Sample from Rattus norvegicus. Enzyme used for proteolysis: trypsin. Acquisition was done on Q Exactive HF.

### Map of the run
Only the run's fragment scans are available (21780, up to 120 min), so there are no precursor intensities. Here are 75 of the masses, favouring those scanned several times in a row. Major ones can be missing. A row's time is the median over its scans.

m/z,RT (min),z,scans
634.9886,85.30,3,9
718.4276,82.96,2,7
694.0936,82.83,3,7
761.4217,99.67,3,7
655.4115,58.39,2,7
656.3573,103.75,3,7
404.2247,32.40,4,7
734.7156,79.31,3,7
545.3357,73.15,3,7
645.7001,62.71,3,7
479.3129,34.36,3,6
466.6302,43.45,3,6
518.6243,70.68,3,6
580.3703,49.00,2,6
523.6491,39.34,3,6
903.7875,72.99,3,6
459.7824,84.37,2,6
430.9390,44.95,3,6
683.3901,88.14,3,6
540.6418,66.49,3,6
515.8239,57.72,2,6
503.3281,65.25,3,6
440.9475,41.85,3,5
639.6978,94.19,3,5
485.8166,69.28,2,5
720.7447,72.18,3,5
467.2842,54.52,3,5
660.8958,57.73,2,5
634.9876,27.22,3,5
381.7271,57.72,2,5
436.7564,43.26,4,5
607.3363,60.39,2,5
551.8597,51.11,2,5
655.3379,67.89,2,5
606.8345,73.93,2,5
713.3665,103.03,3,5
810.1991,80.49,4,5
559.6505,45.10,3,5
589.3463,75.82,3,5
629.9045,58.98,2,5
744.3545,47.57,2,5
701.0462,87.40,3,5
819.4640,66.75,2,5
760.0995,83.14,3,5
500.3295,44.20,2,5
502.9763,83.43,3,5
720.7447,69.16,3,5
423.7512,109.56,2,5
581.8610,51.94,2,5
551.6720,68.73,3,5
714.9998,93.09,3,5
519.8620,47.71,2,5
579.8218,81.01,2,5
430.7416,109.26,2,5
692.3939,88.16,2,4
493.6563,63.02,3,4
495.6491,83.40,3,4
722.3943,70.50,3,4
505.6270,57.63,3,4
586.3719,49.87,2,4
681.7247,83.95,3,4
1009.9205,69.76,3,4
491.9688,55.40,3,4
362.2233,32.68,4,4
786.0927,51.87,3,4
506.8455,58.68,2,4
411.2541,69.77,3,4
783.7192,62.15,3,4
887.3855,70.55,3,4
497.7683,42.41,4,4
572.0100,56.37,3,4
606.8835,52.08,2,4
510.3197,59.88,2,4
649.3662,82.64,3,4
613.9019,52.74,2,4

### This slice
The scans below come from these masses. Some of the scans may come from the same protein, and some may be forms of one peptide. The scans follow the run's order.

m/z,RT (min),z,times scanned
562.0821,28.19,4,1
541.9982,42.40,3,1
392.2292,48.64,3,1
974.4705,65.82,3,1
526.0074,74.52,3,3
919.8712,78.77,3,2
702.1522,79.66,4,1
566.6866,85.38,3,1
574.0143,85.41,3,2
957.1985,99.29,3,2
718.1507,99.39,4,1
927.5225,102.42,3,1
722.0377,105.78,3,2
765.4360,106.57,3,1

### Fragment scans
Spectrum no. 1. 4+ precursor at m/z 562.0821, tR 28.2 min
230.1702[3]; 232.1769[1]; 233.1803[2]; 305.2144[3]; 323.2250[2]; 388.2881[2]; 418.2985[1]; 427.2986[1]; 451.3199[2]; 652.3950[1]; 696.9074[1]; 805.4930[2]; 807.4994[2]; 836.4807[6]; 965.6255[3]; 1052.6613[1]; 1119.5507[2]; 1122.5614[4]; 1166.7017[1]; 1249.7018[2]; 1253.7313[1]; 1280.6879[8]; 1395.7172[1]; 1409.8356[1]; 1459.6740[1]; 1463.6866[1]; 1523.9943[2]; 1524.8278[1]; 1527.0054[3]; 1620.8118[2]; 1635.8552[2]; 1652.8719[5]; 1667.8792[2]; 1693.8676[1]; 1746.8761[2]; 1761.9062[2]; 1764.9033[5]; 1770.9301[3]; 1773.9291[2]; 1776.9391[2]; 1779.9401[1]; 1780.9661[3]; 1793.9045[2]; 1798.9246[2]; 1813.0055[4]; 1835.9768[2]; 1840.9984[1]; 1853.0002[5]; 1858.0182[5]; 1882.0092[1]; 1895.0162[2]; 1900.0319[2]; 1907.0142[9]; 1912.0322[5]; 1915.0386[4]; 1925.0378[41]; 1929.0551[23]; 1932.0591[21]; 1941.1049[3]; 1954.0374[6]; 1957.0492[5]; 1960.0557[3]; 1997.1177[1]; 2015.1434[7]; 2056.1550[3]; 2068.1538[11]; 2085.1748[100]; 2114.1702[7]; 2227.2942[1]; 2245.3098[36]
Peak labels: 451.3199 = y_1 +K[TMTpro] | 652.3950 = y_3 +SN | 836.4807 = y_5 +PS | 1280.6879 = y_9 | 1395.7172 = y_10 +D | 418.2985 = b_1 +[TMTpro]-L | 965.6255 = b_3 +K[TMTpro]D | 1052.6613 = b_4 +S | 1166.7017 = b_5 +N | 1253.7313 = b_6 +S | 1409.8356 = b_7 +R | 696.9074 = b_7-NH3 2+ | 2245.3098 = precursor | 305.2144 = intact tag
Sequence: [TMTpro]-LK[TMTpro]DSNSRPSSNK[TMTpro] [90%]
Protein: Neurabin-1 (Ppp1r9a, O35867)

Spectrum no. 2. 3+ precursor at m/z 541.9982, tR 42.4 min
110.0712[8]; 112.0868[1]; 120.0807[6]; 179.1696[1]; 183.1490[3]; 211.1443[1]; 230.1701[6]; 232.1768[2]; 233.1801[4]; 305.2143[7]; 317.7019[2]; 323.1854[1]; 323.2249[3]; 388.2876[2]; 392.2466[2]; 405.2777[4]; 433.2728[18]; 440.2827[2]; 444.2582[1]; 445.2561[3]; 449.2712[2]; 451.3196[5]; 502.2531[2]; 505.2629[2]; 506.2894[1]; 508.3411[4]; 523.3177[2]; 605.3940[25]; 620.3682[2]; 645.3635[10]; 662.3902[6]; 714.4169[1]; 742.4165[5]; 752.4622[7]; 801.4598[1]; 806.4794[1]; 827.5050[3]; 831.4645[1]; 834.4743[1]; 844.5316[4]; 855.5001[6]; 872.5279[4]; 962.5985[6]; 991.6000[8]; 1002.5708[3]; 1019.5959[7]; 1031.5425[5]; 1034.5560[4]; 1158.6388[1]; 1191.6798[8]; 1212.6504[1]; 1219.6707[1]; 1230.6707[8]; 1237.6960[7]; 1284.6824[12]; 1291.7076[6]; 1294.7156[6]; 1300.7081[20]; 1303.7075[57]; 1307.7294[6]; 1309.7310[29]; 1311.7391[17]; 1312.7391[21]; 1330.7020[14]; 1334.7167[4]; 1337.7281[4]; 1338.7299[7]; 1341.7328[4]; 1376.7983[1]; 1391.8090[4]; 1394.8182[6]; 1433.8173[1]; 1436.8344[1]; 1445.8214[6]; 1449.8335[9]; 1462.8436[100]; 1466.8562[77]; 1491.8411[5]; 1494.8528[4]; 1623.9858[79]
Peak labels: 451.3196 = y_1 +K[TMTpro] | 508.3411 = y_2 +G | 605.3940 = y_3 +P | 752.4622 = y_4 +F | 433.2728 = y_5 2+ +I | 962.5985 = y_6 +P | 392.2466 = b_1 +[TMTpro]-S | 506.2894 = b_2 +N | 662.3902 = b_3 +R | 872.5279 = b_5 +PI | 1019.5959 = b_6 +F | 645.3635 = b_3-NH3 | 323.1854 = b_3-NH3 2+ | 742.4165 = b_4-NH3 | 855.5001 = b_5-NH3 | 1002.5708 = b_6-NH3 | 844.5316 = a_5 | 991.6000 = a_6 | 1623.9858 = precursor | 112.0868 = imm R-NH3 | 120.0807 = imm F | 305.2143 = intact tag
Sequence: [TMTpro]-SNRPIFPGK[TMTpro] [99%]
Protein: Mitogen-activated protein kinase 1 (Mapk1, P63086) (or a close relative)

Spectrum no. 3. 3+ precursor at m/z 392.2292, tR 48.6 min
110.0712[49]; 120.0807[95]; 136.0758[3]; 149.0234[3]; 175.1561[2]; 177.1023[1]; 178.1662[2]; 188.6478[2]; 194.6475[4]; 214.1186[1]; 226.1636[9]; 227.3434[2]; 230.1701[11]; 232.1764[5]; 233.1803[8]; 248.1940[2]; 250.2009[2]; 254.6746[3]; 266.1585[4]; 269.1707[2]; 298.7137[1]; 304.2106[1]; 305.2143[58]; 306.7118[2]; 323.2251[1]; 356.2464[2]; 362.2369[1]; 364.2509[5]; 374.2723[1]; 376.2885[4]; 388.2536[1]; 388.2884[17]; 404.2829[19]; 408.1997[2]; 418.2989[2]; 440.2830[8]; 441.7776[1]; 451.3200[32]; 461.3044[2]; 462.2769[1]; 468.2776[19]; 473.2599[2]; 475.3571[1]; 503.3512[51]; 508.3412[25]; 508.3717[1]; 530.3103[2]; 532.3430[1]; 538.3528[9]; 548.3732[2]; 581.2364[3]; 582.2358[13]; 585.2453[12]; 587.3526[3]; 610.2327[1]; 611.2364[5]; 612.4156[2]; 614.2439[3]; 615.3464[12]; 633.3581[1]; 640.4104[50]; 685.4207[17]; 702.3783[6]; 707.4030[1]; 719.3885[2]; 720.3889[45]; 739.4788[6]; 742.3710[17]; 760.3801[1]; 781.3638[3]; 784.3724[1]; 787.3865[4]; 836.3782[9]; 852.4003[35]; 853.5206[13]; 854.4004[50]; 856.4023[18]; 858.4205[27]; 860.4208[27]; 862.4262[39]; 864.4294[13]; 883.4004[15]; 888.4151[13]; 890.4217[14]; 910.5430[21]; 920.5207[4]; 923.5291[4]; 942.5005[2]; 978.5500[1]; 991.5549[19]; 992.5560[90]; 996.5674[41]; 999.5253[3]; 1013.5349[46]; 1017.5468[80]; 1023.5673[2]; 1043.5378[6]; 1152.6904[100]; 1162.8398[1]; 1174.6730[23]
Peak labels: none made
Sequence: unidentified

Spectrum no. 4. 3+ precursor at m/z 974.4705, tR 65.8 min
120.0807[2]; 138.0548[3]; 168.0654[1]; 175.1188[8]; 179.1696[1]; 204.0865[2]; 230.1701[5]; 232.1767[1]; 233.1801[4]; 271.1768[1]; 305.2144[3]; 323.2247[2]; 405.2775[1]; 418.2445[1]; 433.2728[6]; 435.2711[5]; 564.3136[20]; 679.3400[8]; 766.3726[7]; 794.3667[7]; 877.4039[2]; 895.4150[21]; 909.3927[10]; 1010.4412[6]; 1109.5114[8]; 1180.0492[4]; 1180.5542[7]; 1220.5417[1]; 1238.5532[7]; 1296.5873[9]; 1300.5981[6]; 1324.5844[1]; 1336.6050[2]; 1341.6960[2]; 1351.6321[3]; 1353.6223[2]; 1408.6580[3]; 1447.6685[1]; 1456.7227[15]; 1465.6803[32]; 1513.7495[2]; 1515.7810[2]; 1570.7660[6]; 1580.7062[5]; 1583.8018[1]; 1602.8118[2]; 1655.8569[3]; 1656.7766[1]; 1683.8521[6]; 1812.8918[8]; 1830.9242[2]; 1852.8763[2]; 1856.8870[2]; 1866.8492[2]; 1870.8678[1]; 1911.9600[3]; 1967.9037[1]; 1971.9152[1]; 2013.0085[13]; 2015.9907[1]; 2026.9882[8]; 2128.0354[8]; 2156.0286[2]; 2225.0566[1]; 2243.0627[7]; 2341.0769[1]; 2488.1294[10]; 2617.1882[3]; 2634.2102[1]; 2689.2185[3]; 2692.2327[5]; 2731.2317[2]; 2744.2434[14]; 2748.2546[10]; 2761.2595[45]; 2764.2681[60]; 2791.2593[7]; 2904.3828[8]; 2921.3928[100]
Peak labels: 175.1188 = y_1 +R | 435.2711 = y_3 +FI | 766.3726 = y_6 +SDE | 895.4150 = y_7 +E | 1010.4412 = y_8 +D | 1109.5114 = y_9 +V | 1238.5532 = y_10 +E | 1351.6321 = y_11 +I | 1408.6580 = y_12 +G | 1465.6803 = y_13 +G | 1580.7062 = y_14 +D | 2013.0085 = y_15 +K[TMTpro] | 2128.0354 = y_16 +D | 433.2728 = b_1 +[TMTpro]-Q | 564.3136 = b_2 +M | 679.3400 = b_3 +D | 794.3667 = b_4 +D | 909.3927 = b_5 +D | 1341.6960 = b_6 +K[TMTpro] | 1456.7227 = b_7 +D | 1513.7495 = b_8 +G | 1570.7660 = b_9 +G | 1683.8521 = b_10 +I | 1812.8918 = b_11 +E | 1911.9600 = b_12 +V | 2026.9882 = b_13 +D | 2156.0286 = b_14 +E | 2243.0627 = b_15 +S | 2634.2102 = b_18 +DEF | 271.1768 = y_2-NH3 | 418.2445 = y_3-NH3 | 877.4039 = y_7-H2O | 1220.5417 = y_10-H2O | 1447.6685 = y_13-H2O | 2225.0566 = b_15-H2O | 2341.0769 = b_16-NH3 | 2617.1882 = b_18-NH3 | 405.2775 = a_1 | 1655.8569 = a_10 | 2921.3928 = precursor | 120.0807 = imm F | 305.2144 = intact tag
Sequence: [TMTpro]-QMDDDK[TMTpro]DGGIEVDESDEFIR [99%]
Protein: Stromal interaction molecule 2 (Stim2, A0A8I6A6S4)

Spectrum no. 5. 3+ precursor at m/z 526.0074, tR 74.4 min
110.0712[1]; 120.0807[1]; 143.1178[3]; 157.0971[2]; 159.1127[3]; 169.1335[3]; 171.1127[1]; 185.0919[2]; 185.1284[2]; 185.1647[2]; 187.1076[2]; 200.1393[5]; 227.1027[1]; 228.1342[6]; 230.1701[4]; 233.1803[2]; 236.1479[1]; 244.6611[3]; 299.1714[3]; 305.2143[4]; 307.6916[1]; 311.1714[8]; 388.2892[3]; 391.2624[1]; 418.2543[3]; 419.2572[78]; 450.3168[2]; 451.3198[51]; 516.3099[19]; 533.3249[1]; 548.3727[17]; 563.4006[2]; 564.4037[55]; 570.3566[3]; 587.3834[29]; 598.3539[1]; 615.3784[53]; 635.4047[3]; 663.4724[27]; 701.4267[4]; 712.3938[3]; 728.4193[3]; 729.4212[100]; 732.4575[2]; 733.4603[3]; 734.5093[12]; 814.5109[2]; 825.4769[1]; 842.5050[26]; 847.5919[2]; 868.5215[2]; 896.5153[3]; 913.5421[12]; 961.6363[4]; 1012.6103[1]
Peak labels: 451.3198 = y_1 +K[TMTpro] | 564.4037 = y_2 +L | 663.4724 = y_3 +V | 734.5093 = y_4 +A | 847.5919 = y_5 +L | 961.6363 = y_6 +N | 419.2572 = b_1 +[TMTpro]-N | 516.3099 = b_2 +P | 615.3784 = b_3 +V | 729.4212 = b_4 +N | 842.5050 = b_5 +L | 913.5421 = b_6 +A | 1012.6103 = b_7 +V | 598.3539 = b_3-NH3 | 712.3938 = b_4-NH3 | 825.4769 = b_5-NH3 | 896.5153 = b_6-NH3 | 391.2624 = a_1 | 587.3834 = a_3 | 701.4267 = a_4 | 814.5109 = a_5 | 143.1178 = int AV-CO | 171.1127 = int AV | 185.1284 = int LA | 200.1393 = int NL-CO | 228.1342 = int NL | 299.1714 = int NLA | 311.1714 = int PVN | 305.2143 = intact tag
Sequence: [TMTpro]-NPVNLAVLK[TMTpro] [99%]
Protein: Glutamate receptor 1 (Gria1, P19490)

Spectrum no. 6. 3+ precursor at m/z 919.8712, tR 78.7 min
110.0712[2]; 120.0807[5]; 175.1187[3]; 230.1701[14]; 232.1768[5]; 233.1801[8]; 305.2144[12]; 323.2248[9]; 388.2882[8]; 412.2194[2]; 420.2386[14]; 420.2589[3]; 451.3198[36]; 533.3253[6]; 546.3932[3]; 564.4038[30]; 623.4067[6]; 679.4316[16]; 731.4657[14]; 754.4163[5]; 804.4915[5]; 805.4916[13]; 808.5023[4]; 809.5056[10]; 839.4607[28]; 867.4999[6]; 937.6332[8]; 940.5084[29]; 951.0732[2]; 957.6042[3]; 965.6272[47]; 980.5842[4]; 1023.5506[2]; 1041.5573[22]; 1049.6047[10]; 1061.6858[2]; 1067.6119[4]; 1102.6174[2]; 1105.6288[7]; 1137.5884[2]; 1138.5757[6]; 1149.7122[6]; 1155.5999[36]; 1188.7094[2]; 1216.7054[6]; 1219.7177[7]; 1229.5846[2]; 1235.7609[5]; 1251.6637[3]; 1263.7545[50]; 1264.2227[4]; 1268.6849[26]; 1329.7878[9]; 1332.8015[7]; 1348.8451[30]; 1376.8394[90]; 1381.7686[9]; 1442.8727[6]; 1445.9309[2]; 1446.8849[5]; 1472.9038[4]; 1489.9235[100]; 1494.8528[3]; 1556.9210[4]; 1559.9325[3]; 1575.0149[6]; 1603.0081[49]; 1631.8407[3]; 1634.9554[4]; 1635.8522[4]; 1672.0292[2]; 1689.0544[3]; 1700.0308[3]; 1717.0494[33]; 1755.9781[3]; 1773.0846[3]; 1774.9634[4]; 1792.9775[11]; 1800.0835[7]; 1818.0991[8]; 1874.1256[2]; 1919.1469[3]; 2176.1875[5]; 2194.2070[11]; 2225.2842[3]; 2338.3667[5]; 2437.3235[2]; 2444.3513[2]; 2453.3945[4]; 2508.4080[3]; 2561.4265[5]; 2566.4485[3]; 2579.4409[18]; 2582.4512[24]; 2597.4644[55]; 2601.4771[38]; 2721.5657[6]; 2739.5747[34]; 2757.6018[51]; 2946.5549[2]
Peak labels: 451.3198 = y_1 +K[TMTpro] | 564.4038 = y_2 +L | 679.4316 = y_3 +D | 839.4607 = y_4 +C[Carbamidomethyl] | 940.5084 = y_5 +T | 1041.5573 = y_6 +T | 1155.5999 = y_7 +N | 1268.6849 = y_8 +L | 1381.7686 = y_9 +L | 1494.8528 = y_10 +L | 1792.9775 = y_13 +PSN | 2225.2842 = y_14 +K[TMTpro] | 2338.3667 = y_15 +L | 420.2386 = b_1 +[TMTpro]-D | 533.3253 = b_2 +L | 965.6272 = b_3 +K[TMTpro] | 1149.7122 = b_5 +PS | 1263.7545 = b_6 +N | 1376.8394 = b_7 +L | 1489.9235 = b_8 +L | 1603.0081 = b_9 +L | 1717.0494 = b_10 +N | 1818.0991 = b_11 +T | 1919.1469 = b_12 +T | 2194.2070 = b_14 +C[Carbamidomethyl]D | 546.3932 = y_2-H2O | 1023.5506 = y_6-H2O | 1137.5884 = y_7-H2O | 1138.5757 = y_7-NH3 | 1251.6637 = y_8-NH3 | 1774.9634 = y_13-H2O | 1472.9038 = b_8-NH3 | 1700.0308 = b_10-NH3 | 1800.0835 = b_11-H2O | 951.0732 = b_12-H2O 2+ | 2176.1875 = b_14-H2O | 937.6332 = a_3 | 1235.7609 = a_6 | 1348.8451 = a_7 | 1575.0149 = a_9 | 1689.0544 = a_10 | 2757.6018 = precursor | 412.2194 = int PSNL | 305.2144 = intact tag
Sequence: [TMTpro]-DLK[TMTpro]PSNLLLNTTC[Carbamidomethyl]DLK[TMTpro] [60%]; alternatively [TMTpro]-DLK[TMTpro]PSNLLINTTC[Carbamidomethyl]DLK[TMTpro] [40%]
Protein: Mitogen-activated protein kinase 1 (Mapk1, P63086) (or a close relative)

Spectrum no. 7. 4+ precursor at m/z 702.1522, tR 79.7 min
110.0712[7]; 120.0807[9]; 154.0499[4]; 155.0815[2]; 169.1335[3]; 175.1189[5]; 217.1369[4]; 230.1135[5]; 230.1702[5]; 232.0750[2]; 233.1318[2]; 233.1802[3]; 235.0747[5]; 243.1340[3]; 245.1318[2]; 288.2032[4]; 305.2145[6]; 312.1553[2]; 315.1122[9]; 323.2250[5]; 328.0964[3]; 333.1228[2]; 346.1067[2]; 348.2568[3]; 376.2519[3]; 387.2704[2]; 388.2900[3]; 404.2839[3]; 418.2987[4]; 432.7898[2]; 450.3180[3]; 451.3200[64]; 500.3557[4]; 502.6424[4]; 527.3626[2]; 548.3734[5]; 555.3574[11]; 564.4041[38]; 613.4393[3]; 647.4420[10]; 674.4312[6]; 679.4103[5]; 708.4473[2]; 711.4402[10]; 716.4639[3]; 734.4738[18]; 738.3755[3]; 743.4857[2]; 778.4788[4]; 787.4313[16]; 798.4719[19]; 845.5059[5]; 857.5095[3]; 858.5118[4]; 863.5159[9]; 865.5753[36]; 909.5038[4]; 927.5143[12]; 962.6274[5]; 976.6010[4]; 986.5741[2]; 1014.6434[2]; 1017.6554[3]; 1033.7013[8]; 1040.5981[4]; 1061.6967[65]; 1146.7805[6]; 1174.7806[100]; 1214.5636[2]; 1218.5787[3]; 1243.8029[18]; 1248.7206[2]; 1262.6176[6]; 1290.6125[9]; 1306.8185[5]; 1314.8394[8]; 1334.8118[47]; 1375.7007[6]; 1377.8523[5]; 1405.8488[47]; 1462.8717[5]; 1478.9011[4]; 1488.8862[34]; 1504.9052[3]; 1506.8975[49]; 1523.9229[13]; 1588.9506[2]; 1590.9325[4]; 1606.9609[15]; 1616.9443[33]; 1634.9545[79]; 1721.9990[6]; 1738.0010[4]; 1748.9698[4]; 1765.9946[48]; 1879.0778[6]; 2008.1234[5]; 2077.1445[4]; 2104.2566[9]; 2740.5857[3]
Peak labels: 451.3200 = y_1 +K[TMTpro] | 564.4041 = y_2 +I | 711.4402 = y_3 +M[Oxidation] | 798.4719 = y_4 +S | 927.5143 = y_5 +E | 1040.5981 = y_6 +L | 376.2519 = b_1 +[TMTpro]-A | 865.5753 = b_3 +GK[TMTpro] | 962.6274 = b_4 +P | 1061.6967 = b_5 +V | 1174.7806 = b_6 +I | 1334.8118 = b_7 +C[Carbamidomethyl] | 1405.8488 = b_8 +A | 1506.8975 = b_9 +T | 1634.9545 = b_10 +Q | 1765.9946 = b_11 +M | 1879.0778 = b_12 +L | 2008.1234 = b_13 +E | 647.4420 = y_3-CH4SO | 734.4738 = y_4-CH4SO | 863.5159 = y_5-CH4SO | 909.5038 = y_5-H2O | 976.6010 = y_6-CH4SO | 1488.8862 = b_9-H2O | 1616.9443 = b_10-H2O | 1748.9698 = b_11-NH3 | 2077.1445 = b_14-H2O | 348.2568 = a_1 | 1033.7013 = a_5 | 1146.7805 = a_6 | 1306.8185 = a_7 | 1377.8523 = a_8 | 1478.9011 = a_9 | 1606.9609 = a_10 | 1738.0010 = a_11 | 217.1369 = int ML-CO | 230.1135 = int TQ | 232.0750 = int C[Carbamidomethyl]A | 235.0747 = int SM[Oxidation] | 243.1340 = int LE | 245.1318 = int ML | 315.1122 = int C[Carbamidomethyl]AT-H2O | 333.1228 = int C[Carbamidomethyl]AT | 305.2145 = intact tag
Sequence: [TMTpro]-AGK[TMTpro]PVIC[Carbamidomethyl]ATQMLESM[Oxidation]IK[TMTpro] [99%]
Protein: Pyruvate kinase PKM (Pkm, P11980)

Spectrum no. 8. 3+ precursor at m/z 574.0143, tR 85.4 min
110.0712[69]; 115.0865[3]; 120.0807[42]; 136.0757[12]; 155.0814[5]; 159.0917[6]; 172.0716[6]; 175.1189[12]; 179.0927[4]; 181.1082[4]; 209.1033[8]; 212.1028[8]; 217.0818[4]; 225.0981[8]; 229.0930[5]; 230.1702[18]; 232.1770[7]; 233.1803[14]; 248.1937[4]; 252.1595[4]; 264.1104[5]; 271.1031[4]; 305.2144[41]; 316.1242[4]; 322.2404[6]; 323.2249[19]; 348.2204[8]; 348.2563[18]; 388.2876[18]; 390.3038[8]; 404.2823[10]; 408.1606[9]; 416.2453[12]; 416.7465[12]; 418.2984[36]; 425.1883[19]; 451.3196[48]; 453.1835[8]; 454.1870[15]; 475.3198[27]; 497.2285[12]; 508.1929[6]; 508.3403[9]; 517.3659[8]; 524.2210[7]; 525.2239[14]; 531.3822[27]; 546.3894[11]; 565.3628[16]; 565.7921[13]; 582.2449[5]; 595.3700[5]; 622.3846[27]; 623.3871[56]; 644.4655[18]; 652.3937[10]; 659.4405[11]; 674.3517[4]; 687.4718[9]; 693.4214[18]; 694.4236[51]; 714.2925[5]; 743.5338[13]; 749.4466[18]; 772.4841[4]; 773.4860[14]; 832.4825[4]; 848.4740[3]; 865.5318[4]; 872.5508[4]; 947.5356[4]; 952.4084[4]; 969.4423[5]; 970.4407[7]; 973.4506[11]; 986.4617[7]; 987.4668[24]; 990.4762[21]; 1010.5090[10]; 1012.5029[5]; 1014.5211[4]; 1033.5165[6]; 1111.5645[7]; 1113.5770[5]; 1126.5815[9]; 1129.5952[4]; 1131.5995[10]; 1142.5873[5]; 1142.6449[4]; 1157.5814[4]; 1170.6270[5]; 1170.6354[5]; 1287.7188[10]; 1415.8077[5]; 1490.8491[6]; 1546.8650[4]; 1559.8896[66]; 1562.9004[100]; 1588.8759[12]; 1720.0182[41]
Peak labels: 451.3196 = y_1 +K[TMTpro] | 848.4740 = y_4 +FE[Cation:Na]V | 418.2984 = b_1 +[TMTpro]-L | 531.3822 = b_2 +I | 659.4405 = b_3 +Q | 773.4860 = b_4 +N | 872.5508 = b_5 +V | 1170.6354 = b_7 +FE[Cation:Na] | 390.3038 = a_1 | 1142.6449 = a_7 | 1720.0182 = precursor | 120.0807 = imm F | 305.2144 = intact tag
Sequence: [TMTpro]-LIQNVFEVK[TMTpro], carrying a sodium ion in place of a proton (+21.982 Da) at an undetermined site [40%]; alternatively something unlisted [60%]
Protein: Exocyst complex component 5 (Exoc5, P97878), if the peptide is right

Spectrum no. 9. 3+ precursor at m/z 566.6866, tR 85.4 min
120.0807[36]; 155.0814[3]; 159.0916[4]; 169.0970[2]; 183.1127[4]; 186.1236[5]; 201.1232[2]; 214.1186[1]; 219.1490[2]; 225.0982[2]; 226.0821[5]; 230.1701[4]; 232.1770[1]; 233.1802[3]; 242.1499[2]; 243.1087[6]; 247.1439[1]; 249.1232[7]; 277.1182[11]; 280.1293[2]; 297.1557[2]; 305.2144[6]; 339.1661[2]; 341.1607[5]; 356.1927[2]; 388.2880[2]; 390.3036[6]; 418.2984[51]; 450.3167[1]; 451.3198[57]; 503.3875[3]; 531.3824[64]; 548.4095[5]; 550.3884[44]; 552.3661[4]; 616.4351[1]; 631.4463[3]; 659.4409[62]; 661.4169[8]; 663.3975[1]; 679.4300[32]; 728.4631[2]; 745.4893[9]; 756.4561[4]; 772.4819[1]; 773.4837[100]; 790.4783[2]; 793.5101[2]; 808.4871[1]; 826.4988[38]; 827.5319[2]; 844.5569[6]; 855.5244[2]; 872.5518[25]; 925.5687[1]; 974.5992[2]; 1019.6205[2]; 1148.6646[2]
Peak labels: 451.3198 = y_1 +K[TMTpro] | 550.3884 = y_2 +V | 679.4300 = y_3 +E | 826.4988 = y_4 +F | 925.5687 = y_5 +V | 418.2984 = b_1 +[TMTpro]-L | 531.3824 = b_2 +I | 659.4409 = b_3 +Q | 773.4837 = b_4 +N | 872.5518 = b_5 +V | 1019.6205 = b_6 +F | 1148.6646 = b_7 +E | 661.4169 = y_3-H2O | 808.4871 = y_4-H2O | 756.4561 = b_4-NH3 | 855.5244 = b_5-NH3 | 390.3036 = a_1 | 503.3875 = a_2 | 631.4463 = a_3 | 745.4893 = a_4 | 844.5569 = a_5 | 186.1236 = int NV-CO | 214.1186 = int NV | 219.1490 = int VF-CO | 242.1499 = int IQ | 243.1087 = int QN | 247.1439 = int VF | 249.1232 = int FE-CO | 277.1182 = int FE | 356.1927 = int IQN | 120.0807 = imm F | 305.2144 = intact tag
Sequence: [TMTpro]-LIQNVFEVK[TMTpro] [99%]
Protein: Exocyst complex component 5 (Exoc5, P97878)

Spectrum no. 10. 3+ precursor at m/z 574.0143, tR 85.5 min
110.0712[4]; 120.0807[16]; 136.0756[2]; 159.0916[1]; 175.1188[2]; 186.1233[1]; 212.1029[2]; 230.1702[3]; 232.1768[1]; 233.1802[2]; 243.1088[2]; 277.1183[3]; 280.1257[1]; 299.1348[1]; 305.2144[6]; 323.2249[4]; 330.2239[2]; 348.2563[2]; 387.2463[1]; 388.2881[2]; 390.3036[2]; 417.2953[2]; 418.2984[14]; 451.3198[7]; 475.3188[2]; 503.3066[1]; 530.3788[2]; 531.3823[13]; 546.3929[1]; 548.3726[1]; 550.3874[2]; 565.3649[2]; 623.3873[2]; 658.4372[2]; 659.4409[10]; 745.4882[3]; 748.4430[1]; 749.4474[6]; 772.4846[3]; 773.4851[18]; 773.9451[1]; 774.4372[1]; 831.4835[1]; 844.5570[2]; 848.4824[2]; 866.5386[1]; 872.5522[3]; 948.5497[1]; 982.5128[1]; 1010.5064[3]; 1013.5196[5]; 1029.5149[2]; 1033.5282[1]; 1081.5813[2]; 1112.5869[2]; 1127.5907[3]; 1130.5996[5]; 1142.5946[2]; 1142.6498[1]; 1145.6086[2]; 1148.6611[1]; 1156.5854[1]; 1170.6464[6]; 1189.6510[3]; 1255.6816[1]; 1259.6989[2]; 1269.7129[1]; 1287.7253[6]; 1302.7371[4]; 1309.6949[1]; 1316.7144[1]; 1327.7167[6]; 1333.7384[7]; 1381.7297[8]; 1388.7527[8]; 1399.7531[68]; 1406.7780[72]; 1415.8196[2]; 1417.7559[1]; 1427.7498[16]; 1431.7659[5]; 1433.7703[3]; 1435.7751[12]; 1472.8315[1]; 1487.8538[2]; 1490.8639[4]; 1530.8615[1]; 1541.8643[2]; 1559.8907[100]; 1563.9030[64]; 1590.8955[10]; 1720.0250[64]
Peak labels: 451.3198 = y_1 +K[TMTpro] | 550.3874 = y_2 +V | 848.4824 = y_4 +FE[Cation:Na] | 1189.6510 = y_7 +QNV | 1302.7371 = y_8 +I | 418.2984 = b_1 +[TMTpro]-L | 531.3823 = b_2 +I | 659.4409 = b_3 +Q | 773.4851 = b_4 +N | 872.5522 = b_5 +V | 1170.6464 = b_7 +FE[Cation:Na] | 1269.7129 = b_8 +V | 390.3036 = a_1 | 745.4882 = a_4 | 844.5570 = a_5 | 1142.6498 = a_7 | 1720.0250 = precursor | 120.0807 = imm F | 305.2144 = intact tag
Sequence: [TMTpro]-LIQNVFEVK[TMTpro] plus a sodium ion in place of a proton (+21.982 Da), site not determined [40%]; alternatively something unlisted [60%]
Protein: Exocyst complex component 5 (Exoc5, P97878), if the peptide is right

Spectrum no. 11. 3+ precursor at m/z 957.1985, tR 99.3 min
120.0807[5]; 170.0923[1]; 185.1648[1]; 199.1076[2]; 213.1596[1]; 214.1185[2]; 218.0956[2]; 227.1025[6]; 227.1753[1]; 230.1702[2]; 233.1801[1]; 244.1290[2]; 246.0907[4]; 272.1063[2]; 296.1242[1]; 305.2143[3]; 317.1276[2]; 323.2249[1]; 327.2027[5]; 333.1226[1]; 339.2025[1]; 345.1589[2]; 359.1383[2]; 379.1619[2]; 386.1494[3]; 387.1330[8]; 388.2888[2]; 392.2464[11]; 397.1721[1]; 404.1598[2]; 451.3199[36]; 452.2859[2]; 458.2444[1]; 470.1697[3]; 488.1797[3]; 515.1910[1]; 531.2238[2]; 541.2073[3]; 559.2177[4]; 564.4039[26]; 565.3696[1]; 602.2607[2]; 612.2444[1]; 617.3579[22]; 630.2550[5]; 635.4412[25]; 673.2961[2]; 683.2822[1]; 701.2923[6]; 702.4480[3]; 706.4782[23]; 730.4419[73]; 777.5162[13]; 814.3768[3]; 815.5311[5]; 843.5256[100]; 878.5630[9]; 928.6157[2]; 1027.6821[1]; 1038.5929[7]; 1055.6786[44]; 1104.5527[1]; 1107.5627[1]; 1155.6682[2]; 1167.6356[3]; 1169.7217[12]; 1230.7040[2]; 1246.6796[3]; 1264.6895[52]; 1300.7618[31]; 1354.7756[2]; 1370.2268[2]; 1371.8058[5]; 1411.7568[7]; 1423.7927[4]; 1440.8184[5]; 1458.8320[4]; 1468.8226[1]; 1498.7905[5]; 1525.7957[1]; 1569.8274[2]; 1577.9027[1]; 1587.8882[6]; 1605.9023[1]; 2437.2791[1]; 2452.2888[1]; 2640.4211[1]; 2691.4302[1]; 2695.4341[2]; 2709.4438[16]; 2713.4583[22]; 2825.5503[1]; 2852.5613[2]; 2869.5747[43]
Peak labels: 451.3199 = y_1 +K[TMTpro] | 564.4039 = y_2 +I | 635.4412 = y_3 +A | 706.4782 = y_4 +A | 777.5162 = y_5 +A | 878.5630 = y_6 +T | 1038.5929 = y_7 +C[Carbamidomethyl] | 1167.6356 = y_8 +E | 1264.6895 = y_9 +P | 1411.7568 = y_10 +F | 1498.7905 = y_11 +S | 1569.8274 = y_12 +A | 392.2464 = b_1 +[TMTpro]-S | 617.3579 = b_3 +PQ | 730.4419 = b_4 +L | 843.5256 = b_5 +I | 1055.6786 = b_7 +LV | 1169.7217 = b_8 +N | 1300.7618 = b_9 +M | 1371.8058 = b_10 +A | 1458.8320 = b_11 +S | 1605.9023 = b_12 +F | 1246.6796 = y_9-H2O | 1354.7756 = b_10-NH3 | 1440.8184 = b_11-H2O | 1587.8882 = b_12-H2O | 702.4480 = a_4 | 815.5311 = a_5 | 1027.6821 = a_7 | 1577.9027 = a_12 | 2869.5747 = precursor | 185.1648 = int LV-CO | 199.1076 = int PE-CO | 213.1596 = int LV | 214.1185 = int VN | 218.0956 = int NM-CO | 227.1025 = int PE | 227.1753 = int LI | 244.1290 = int TAA | 246.0907 = int NM | 317.1276 = int NMA | 327.2027 = int LVN | 333.1226 = int C[Carbamidomethyl]TA | 339.2025 = int PQL | 345.1589 = int VNM | 387.1330 = int PEC[Carbamidomethyl] | 404.1598 = int NMAS | 452.2859 = int PQLI | 458.2444 = int LVNM | 488.1797 = int PEC[Carbamidomethyl]T | 559.2177 = int PEC[Carbamidomethyl]TA | 565.3696 = int PQLIL | 630.2550 = int PEC[Carbamidomethyl]TAA | 120.0807 = imm F | 305.2143 = intact tag
Sequence: [TMTpro]-SPQLILVNMASFPEC[Carbamidomethyl]TAAAIK[TMTpro] [99%]
Protein: Ribosome-recycling factor, mitochondrial (Mrrf, Q5RKI9)

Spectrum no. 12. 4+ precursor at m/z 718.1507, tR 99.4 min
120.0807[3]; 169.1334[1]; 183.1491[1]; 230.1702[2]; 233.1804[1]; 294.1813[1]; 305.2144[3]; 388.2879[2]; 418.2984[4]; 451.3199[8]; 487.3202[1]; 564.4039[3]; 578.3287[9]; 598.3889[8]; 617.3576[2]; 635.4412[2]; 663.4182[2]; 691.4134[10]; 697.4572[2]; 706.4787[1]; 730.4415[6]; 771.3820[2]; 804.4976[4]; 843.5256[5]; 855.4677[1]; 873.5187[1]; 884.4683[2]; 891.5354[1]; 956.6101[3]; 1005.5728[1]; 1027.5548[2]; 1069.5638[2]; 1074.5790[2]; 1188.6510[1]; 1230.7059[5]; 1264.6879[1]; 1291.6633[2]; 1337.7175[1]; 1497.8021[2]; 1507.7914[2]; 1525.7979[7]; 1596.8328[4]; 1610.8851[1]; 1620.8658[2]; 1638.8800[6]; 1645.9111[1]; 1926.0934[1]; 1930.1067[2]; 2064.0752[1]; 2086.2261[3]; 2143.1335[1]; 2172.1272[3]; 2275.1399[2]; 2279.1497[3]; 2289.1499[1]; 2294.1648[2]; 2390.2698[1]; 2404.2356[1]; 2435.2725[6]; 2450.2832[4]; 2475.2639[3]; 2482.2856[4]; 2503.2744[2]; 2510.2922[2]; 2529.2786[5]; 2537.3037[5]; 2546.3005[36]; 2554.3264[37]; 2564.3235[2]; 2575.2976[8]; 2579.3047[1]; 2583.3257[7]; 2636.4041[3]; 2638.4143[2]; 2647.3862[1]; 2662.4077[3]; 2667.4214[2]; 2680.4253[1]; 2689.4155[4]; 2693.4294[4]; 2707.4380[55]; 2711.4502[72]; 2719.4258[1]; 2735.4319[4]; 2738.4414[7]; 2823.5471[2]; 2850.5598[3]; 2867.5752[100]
Same neutral mass as scan 11, at another charge and at about the same time. The peaks in common include that scan's b_3, b_4, b_5, y_1, y_2, y_3, y_4 and y_9.
Peak labels: 451.3199 = y_1 +K[TMTpro] | 564.4039 = y_2 +I | 635.4412 = y_3 +A | 706.4787 = y_4 +A | 1264.6879 = y_9 | 617.3576 = b_3 +[TMTpro]-SPQ | 730.4415 = b_4 +L | 843.5256 = b_5 +I | 956.6101 = b_6 +L | 2289.1499 = b_19-NH3 | 120.0807 = imm F | 305.2144 = intact tag
Sequence: [TMTpro]-SPQLILVNMASFPEC[Carbamidomethyl]TAAAIK[TMTpro] [90%]
Protein: Ribosome-recycling factor, mitochondrial (Mrrf, Q5RKI9)

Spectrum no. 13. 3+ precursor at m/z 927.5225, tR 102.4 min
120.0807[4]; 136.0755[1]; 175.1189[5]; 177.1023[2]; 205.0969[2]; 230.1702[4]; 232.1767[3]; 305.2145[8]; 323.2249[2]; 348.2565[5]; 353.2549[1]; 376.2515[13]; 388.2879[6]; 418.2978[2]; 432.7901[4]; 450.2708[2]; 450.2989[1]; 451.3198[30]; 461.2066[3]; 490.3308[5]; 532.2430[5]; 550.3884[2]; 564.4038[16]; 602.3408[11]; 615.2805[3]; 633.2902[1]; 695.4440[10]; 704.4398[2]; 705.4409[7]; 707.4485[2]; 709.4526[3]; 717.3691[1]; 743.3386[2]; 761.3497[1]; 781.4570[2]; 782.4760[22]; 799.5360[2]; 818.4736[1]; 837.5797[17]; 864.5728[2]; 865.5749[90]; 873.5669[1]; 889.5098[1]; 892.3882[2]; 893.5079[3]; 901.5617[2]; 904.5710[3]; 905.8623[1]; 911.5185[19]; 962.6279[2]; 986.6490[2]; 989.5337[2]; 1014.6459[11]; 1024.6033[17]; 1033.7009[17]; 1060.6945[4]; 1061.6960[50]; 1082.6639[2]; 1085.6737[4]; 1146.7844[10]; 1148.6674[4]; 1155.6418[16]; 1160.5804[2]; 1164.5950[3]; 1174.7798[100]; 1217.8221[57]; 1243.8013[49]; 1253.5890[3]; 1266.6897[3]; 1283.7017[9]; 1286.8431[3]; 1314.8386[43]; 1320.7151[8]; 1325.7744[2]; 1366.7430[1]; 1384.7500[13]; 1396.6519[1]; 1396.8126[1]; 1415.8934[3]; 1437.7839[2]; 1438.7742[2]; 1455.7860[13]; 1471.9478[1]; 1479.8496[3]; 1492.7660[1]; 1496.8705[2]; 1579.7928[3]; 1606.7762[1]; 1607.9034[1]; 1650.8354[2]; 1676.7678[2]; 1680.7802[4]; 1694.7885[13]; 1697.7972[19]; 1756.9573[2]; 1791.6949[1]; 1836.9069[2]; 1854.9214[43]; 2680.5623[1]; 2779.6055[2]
Against scan 7, the neutral mass is about 25.03 Da lighter. Recurring here: scan 7's b_1, b_3, b_4, b_5, b_6, y_1 and y_2.
Peak labels: 451.3198 = y_1 +K[TMTpro] | 564.4038 = y_2 +I | 695.4440 = y_3 +M | 782.4760 = y_4 +S | 911.5185 = y_5 +E | 1024.6033 = y_6 +L | 1155.6418 = y_7 +M | 1283.7017 = y_8 +Q | 1384.7500 = y_9 +T | 1455.7860 = y_10 +A | 1606.7762 = y_11 +C[Trioxidation] | 376.2515 = b_1 +[TMTpro]-A | 865.5749 = b_3 +GK[TMTpro] | 962.6279 = b_4 +P | 1061.6960 = b_5 +V | 1174.7798 = b_6 +I | 1325.7744 = b_7 +C[Trioxidation] | 1396.8126 = b_8 +A | 1756.9573 = b_11 +TQM | 893.5079 = y_5-H2O | 1366.7430 = y_9-H2O | 1437.7839 = y_10-H2O | 1479.8496 = b_9-H2O | 1607.9034 = b_10-H2O | 348.2565 = a_1 | 837.5797 = a_3 | 1033.7009 = a_5 | 1146.7844 = a_6 | 461.2066 = int PVIC[Trioxidation] | 490.3308 = int GK[TMTpro] | 532.2430 = int PVIC[Trioxidation]A | 633.2902 = int PVIC[Trioxidation]AT | 305.2145 = intact tag
Sequence: [TMTpro]-AGK[TMTpro]PVIC[Trioxidation]ATQMLESMIK[TMTpro] [90%]
Protein: Pyruvate kinase PKM (Pkm, P11980)

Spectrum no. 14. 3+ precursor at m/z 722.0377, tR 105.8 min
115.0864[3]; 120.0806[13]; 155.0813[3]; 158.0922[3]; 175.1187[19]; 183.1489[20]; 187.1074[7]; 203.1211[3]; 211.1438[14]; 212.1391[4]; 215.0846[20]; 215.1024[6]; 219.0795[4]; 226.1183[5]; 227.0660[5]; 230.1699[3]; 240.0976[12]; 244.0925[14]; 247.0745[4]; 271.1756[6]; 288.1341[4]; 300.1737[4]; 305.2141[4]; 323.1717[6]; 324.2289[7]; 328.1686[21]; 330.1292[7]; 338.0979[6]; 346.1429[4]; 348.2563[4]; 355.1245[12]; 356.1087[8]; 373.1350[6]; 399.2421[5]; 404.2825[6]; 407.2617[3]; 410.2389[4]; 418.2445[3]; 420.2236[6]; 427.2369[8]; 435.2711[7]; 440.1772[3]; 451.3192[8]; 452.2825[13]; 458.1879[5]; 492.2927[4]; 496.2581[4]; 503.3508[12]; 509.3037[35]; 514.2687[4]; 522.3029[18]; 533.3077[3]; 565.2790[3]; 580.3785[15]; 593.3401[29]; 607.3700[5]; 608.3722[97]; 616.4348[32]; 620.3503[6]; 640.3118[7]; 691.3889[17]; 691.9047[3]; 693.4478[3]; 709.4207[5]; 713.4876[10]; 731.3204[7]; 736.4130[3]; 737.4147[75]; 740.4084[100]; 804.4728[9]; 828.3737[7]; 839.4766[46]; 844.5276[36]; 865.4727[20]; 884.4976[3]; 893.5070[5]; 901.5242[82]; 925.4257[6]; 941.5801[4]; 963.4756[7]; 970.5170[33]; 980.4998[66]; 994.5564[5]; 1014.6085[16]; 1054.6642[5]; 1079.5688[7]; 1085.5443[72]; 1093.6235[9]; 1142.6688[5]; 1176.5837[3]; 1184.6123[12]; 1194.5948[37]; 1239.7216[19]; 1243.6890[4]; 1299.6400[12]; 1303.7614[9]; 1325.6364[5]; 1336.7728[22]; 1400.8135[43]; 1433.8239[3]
Peak labels: 175.1187 = y_1 +R | 435.2711 = y_3 +FI | 522.3029 = y_4 +S | 593.3401 = y_5 +A | 740.4084 = y_6 +F | 839.4766 = y_7 +V | 970.5170 = y_8 +M | 1085.5443 = y_9 +D | 1184.6123 = y_10 +V | 1299.6400 = y_11 +D | 452.2825 = b_1 +[TMTpro]-F | 509.3037 = b_2 +G | 608.3722 = b_3 +V | 737.4147 = b_4 +E | 865.4727 = b_5 +Q | 980.4998 = b_6 +D | 1079.5688 = b_7 +V | 1194.5948 = b_8 +D | 1325.6364 = b_9 +M | 158.0922 = y_1-NH3 | 271.1756 = y_2-NH3 | 418.2445 = y_3-NH3 | 963.4756 = b_6-NH3 | 1176.5837 = b_8-H2O | 580.3785 = a_3 | 709.4207 = a_4 | 187.1074 = int DV-CO | 215.1024 = int DV | 219.0795 = int DM-CO | 244.0925 = int QD | 247.0745 = int DM | 330.1292 = int DVD | 346.1429 = int VDM | 355.1245 = int EQD-H2O | 373.1350 = int EQD | 458.1879 = int QDVD | 120.0806 = imm F | 305.2141 = intact tag
Sequence: [TMTpro]-FGVEQDVDMVFASFIR [99%]
Protein: Pyruvate kinase PKM (Pkm, P11980)

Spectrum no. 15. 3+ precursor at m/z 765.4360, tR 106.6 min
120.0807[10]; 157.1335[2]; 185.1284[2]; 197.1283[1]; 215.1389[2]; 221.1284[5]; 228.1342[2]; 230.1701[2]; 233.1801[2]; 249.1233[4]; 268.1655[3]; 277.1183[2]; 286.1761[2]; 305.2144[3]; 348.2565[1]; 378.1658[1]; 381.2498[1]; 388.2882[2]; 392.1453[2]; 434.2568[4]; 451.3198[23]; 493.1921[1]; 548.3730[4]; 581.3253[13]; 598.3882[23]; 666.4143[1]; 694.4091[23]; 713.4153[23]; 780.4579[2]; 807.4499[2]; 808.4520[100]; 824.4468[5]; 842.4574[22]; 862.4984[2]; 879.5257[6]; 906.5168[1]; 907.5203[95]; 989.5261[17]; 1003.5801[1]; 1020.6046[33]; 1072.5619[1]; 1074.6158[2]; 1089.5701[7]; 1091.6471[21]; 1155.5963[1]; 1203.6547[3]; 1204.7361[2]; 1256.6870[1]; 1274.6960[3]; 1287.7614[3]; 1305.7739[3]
Peak labels: 451.3198 = y_1 +K[TMTpro] | 598.3882 = y_2 +F | 713.4153 = y_3 +D | 842.4574 = y_4 +E | 989.5261 = y_5 +F | 1203.6547 = y_7 +LT | 1274.6960 = y_8 +A | 434.2568 = b_1 +[TMTpro]-E | 581.3253 = b_2 +F | 694.4091 = b_3 +L | 808.4520 = b_4 +N | 907.5203 = b_5 +V | 1020.6046 = b_6 +L | 1091.6471 = b_7 +A | 1204.7361 = b_8 +L | 1305.7739 = b_9 +T | 824.4468 = y_4-H2O | 1072.5619 = y_6-H2O | 1256.6870 = y_8-H2O | 1003.5801 = b_6-NH3 | 1074.6158 = b_7-NH3 | 1287.7614 = b_9-H2O | 666.4143 = a_3 | 780.4579 = a_4 | 879.5257 = a_5 | 157.1335 = int LA-CO | 185.1284 = int LA | 197.1283 = int LT-H2O | 215.1389 = int LT | 221.1284 = int TF-CO | 228.1342 = int LN | 249.1233 = int TF | 268.1655 = int ALT-H2O | 277.1183 = int FE | 286.1761 = int ALT | 378.1658 = int TFE | 392.1453 = int FED | 493.1921 = int TFED | 120.0807 = imm F | 305.2144 = intact tag
Sequence: [TMTpro]-EFLNVLALTFEDFK[TMTpro] [99%]
Protein: VPS8 subunit of CORVET complex (Vps8, A0A8I5XWN5)

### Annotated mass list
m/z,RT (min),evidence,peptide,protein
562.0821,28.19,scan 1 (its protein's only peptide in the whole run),[TMTpro]-LK[TMTpro]DSNSRPSSNK[TMTpro],Ppp1r9a (rests on one peptide)
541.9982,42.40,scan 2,[TMTpro]-SNRPIFPGK[TMTpro],Mapk1 (or a close relative)
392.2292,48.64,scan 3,unassigned,-
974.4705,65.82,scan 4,[TMTpro]-QMDDDK[TMTpro]DGGIEVDESDEFIR,Stim2
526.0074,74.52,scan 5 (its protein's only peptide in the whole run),[TMTpro]-NPVNLAVLK[TMTpro],Gria1 (rests on one peptide)
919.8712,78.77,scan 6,[TMTpro]-DLK[TMTpro]PSNLLLNTTC[Carbamidomethyl]DLK[TMTpro] (I or L uncertain),Mapk1 (or a close relative)
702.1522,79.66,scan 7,[TMTpro]-AGK[TMTpro]PVIC[Carbamidomethyl]ATQMLESM[Oxidation]IK[TMTpro],Pkm
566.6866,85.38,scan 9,[TMTpro]-LIQNVFEVK[TMTpro],Exoc5
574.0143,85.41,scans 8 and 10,[TMTpro]-LIQNVFEVK[TMTpro] with a sodium ion in place of a proton (+21.982 Da) (unlocalised) (only a guess),"Exoc5, if the peptide is right"
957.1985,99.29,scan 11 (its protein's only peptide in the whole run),[TMTpro]-SPQLILVNMASFPEC[Carbamidomethyl]TAAAIK[TMTpro],Mrrf (rests on one peptide)
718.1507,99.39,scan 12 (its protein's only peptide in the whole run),[TMTpro]-SPQLILVNMASFPEC[Carbamidomethyl]TAAAIK[TMTpro],Mrrf (rests on one peptide)
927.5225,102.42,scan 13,[TMTpro]-AGK[TMTpro]PVIC[Trioxidation]ATQMLESMIK[TMTpro],Pkm
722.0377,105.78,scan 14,[TMTpro]-FGVEQDVDMVFASFIR,Pkm
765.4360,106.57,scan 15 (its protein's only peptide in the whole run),[TMTpro]-EFLNVLALTFEDFK[TMTpro],Vps8 (rests on one peptide)

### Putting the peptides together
- Scans 2 and 6: 2 peptides of Mitogen-activated protein kinase 1 (Mapk1, P63086). These scans cover residues 147-162 and 221-229 of its 358 residues. Each could also come from a close relative.
- Scans 7, 13 and 14: 2 peptides of Pyruvate kinase PKM (Pkm, P11980). These scans cover residues 231-246 and 320-336 of its 531 residues.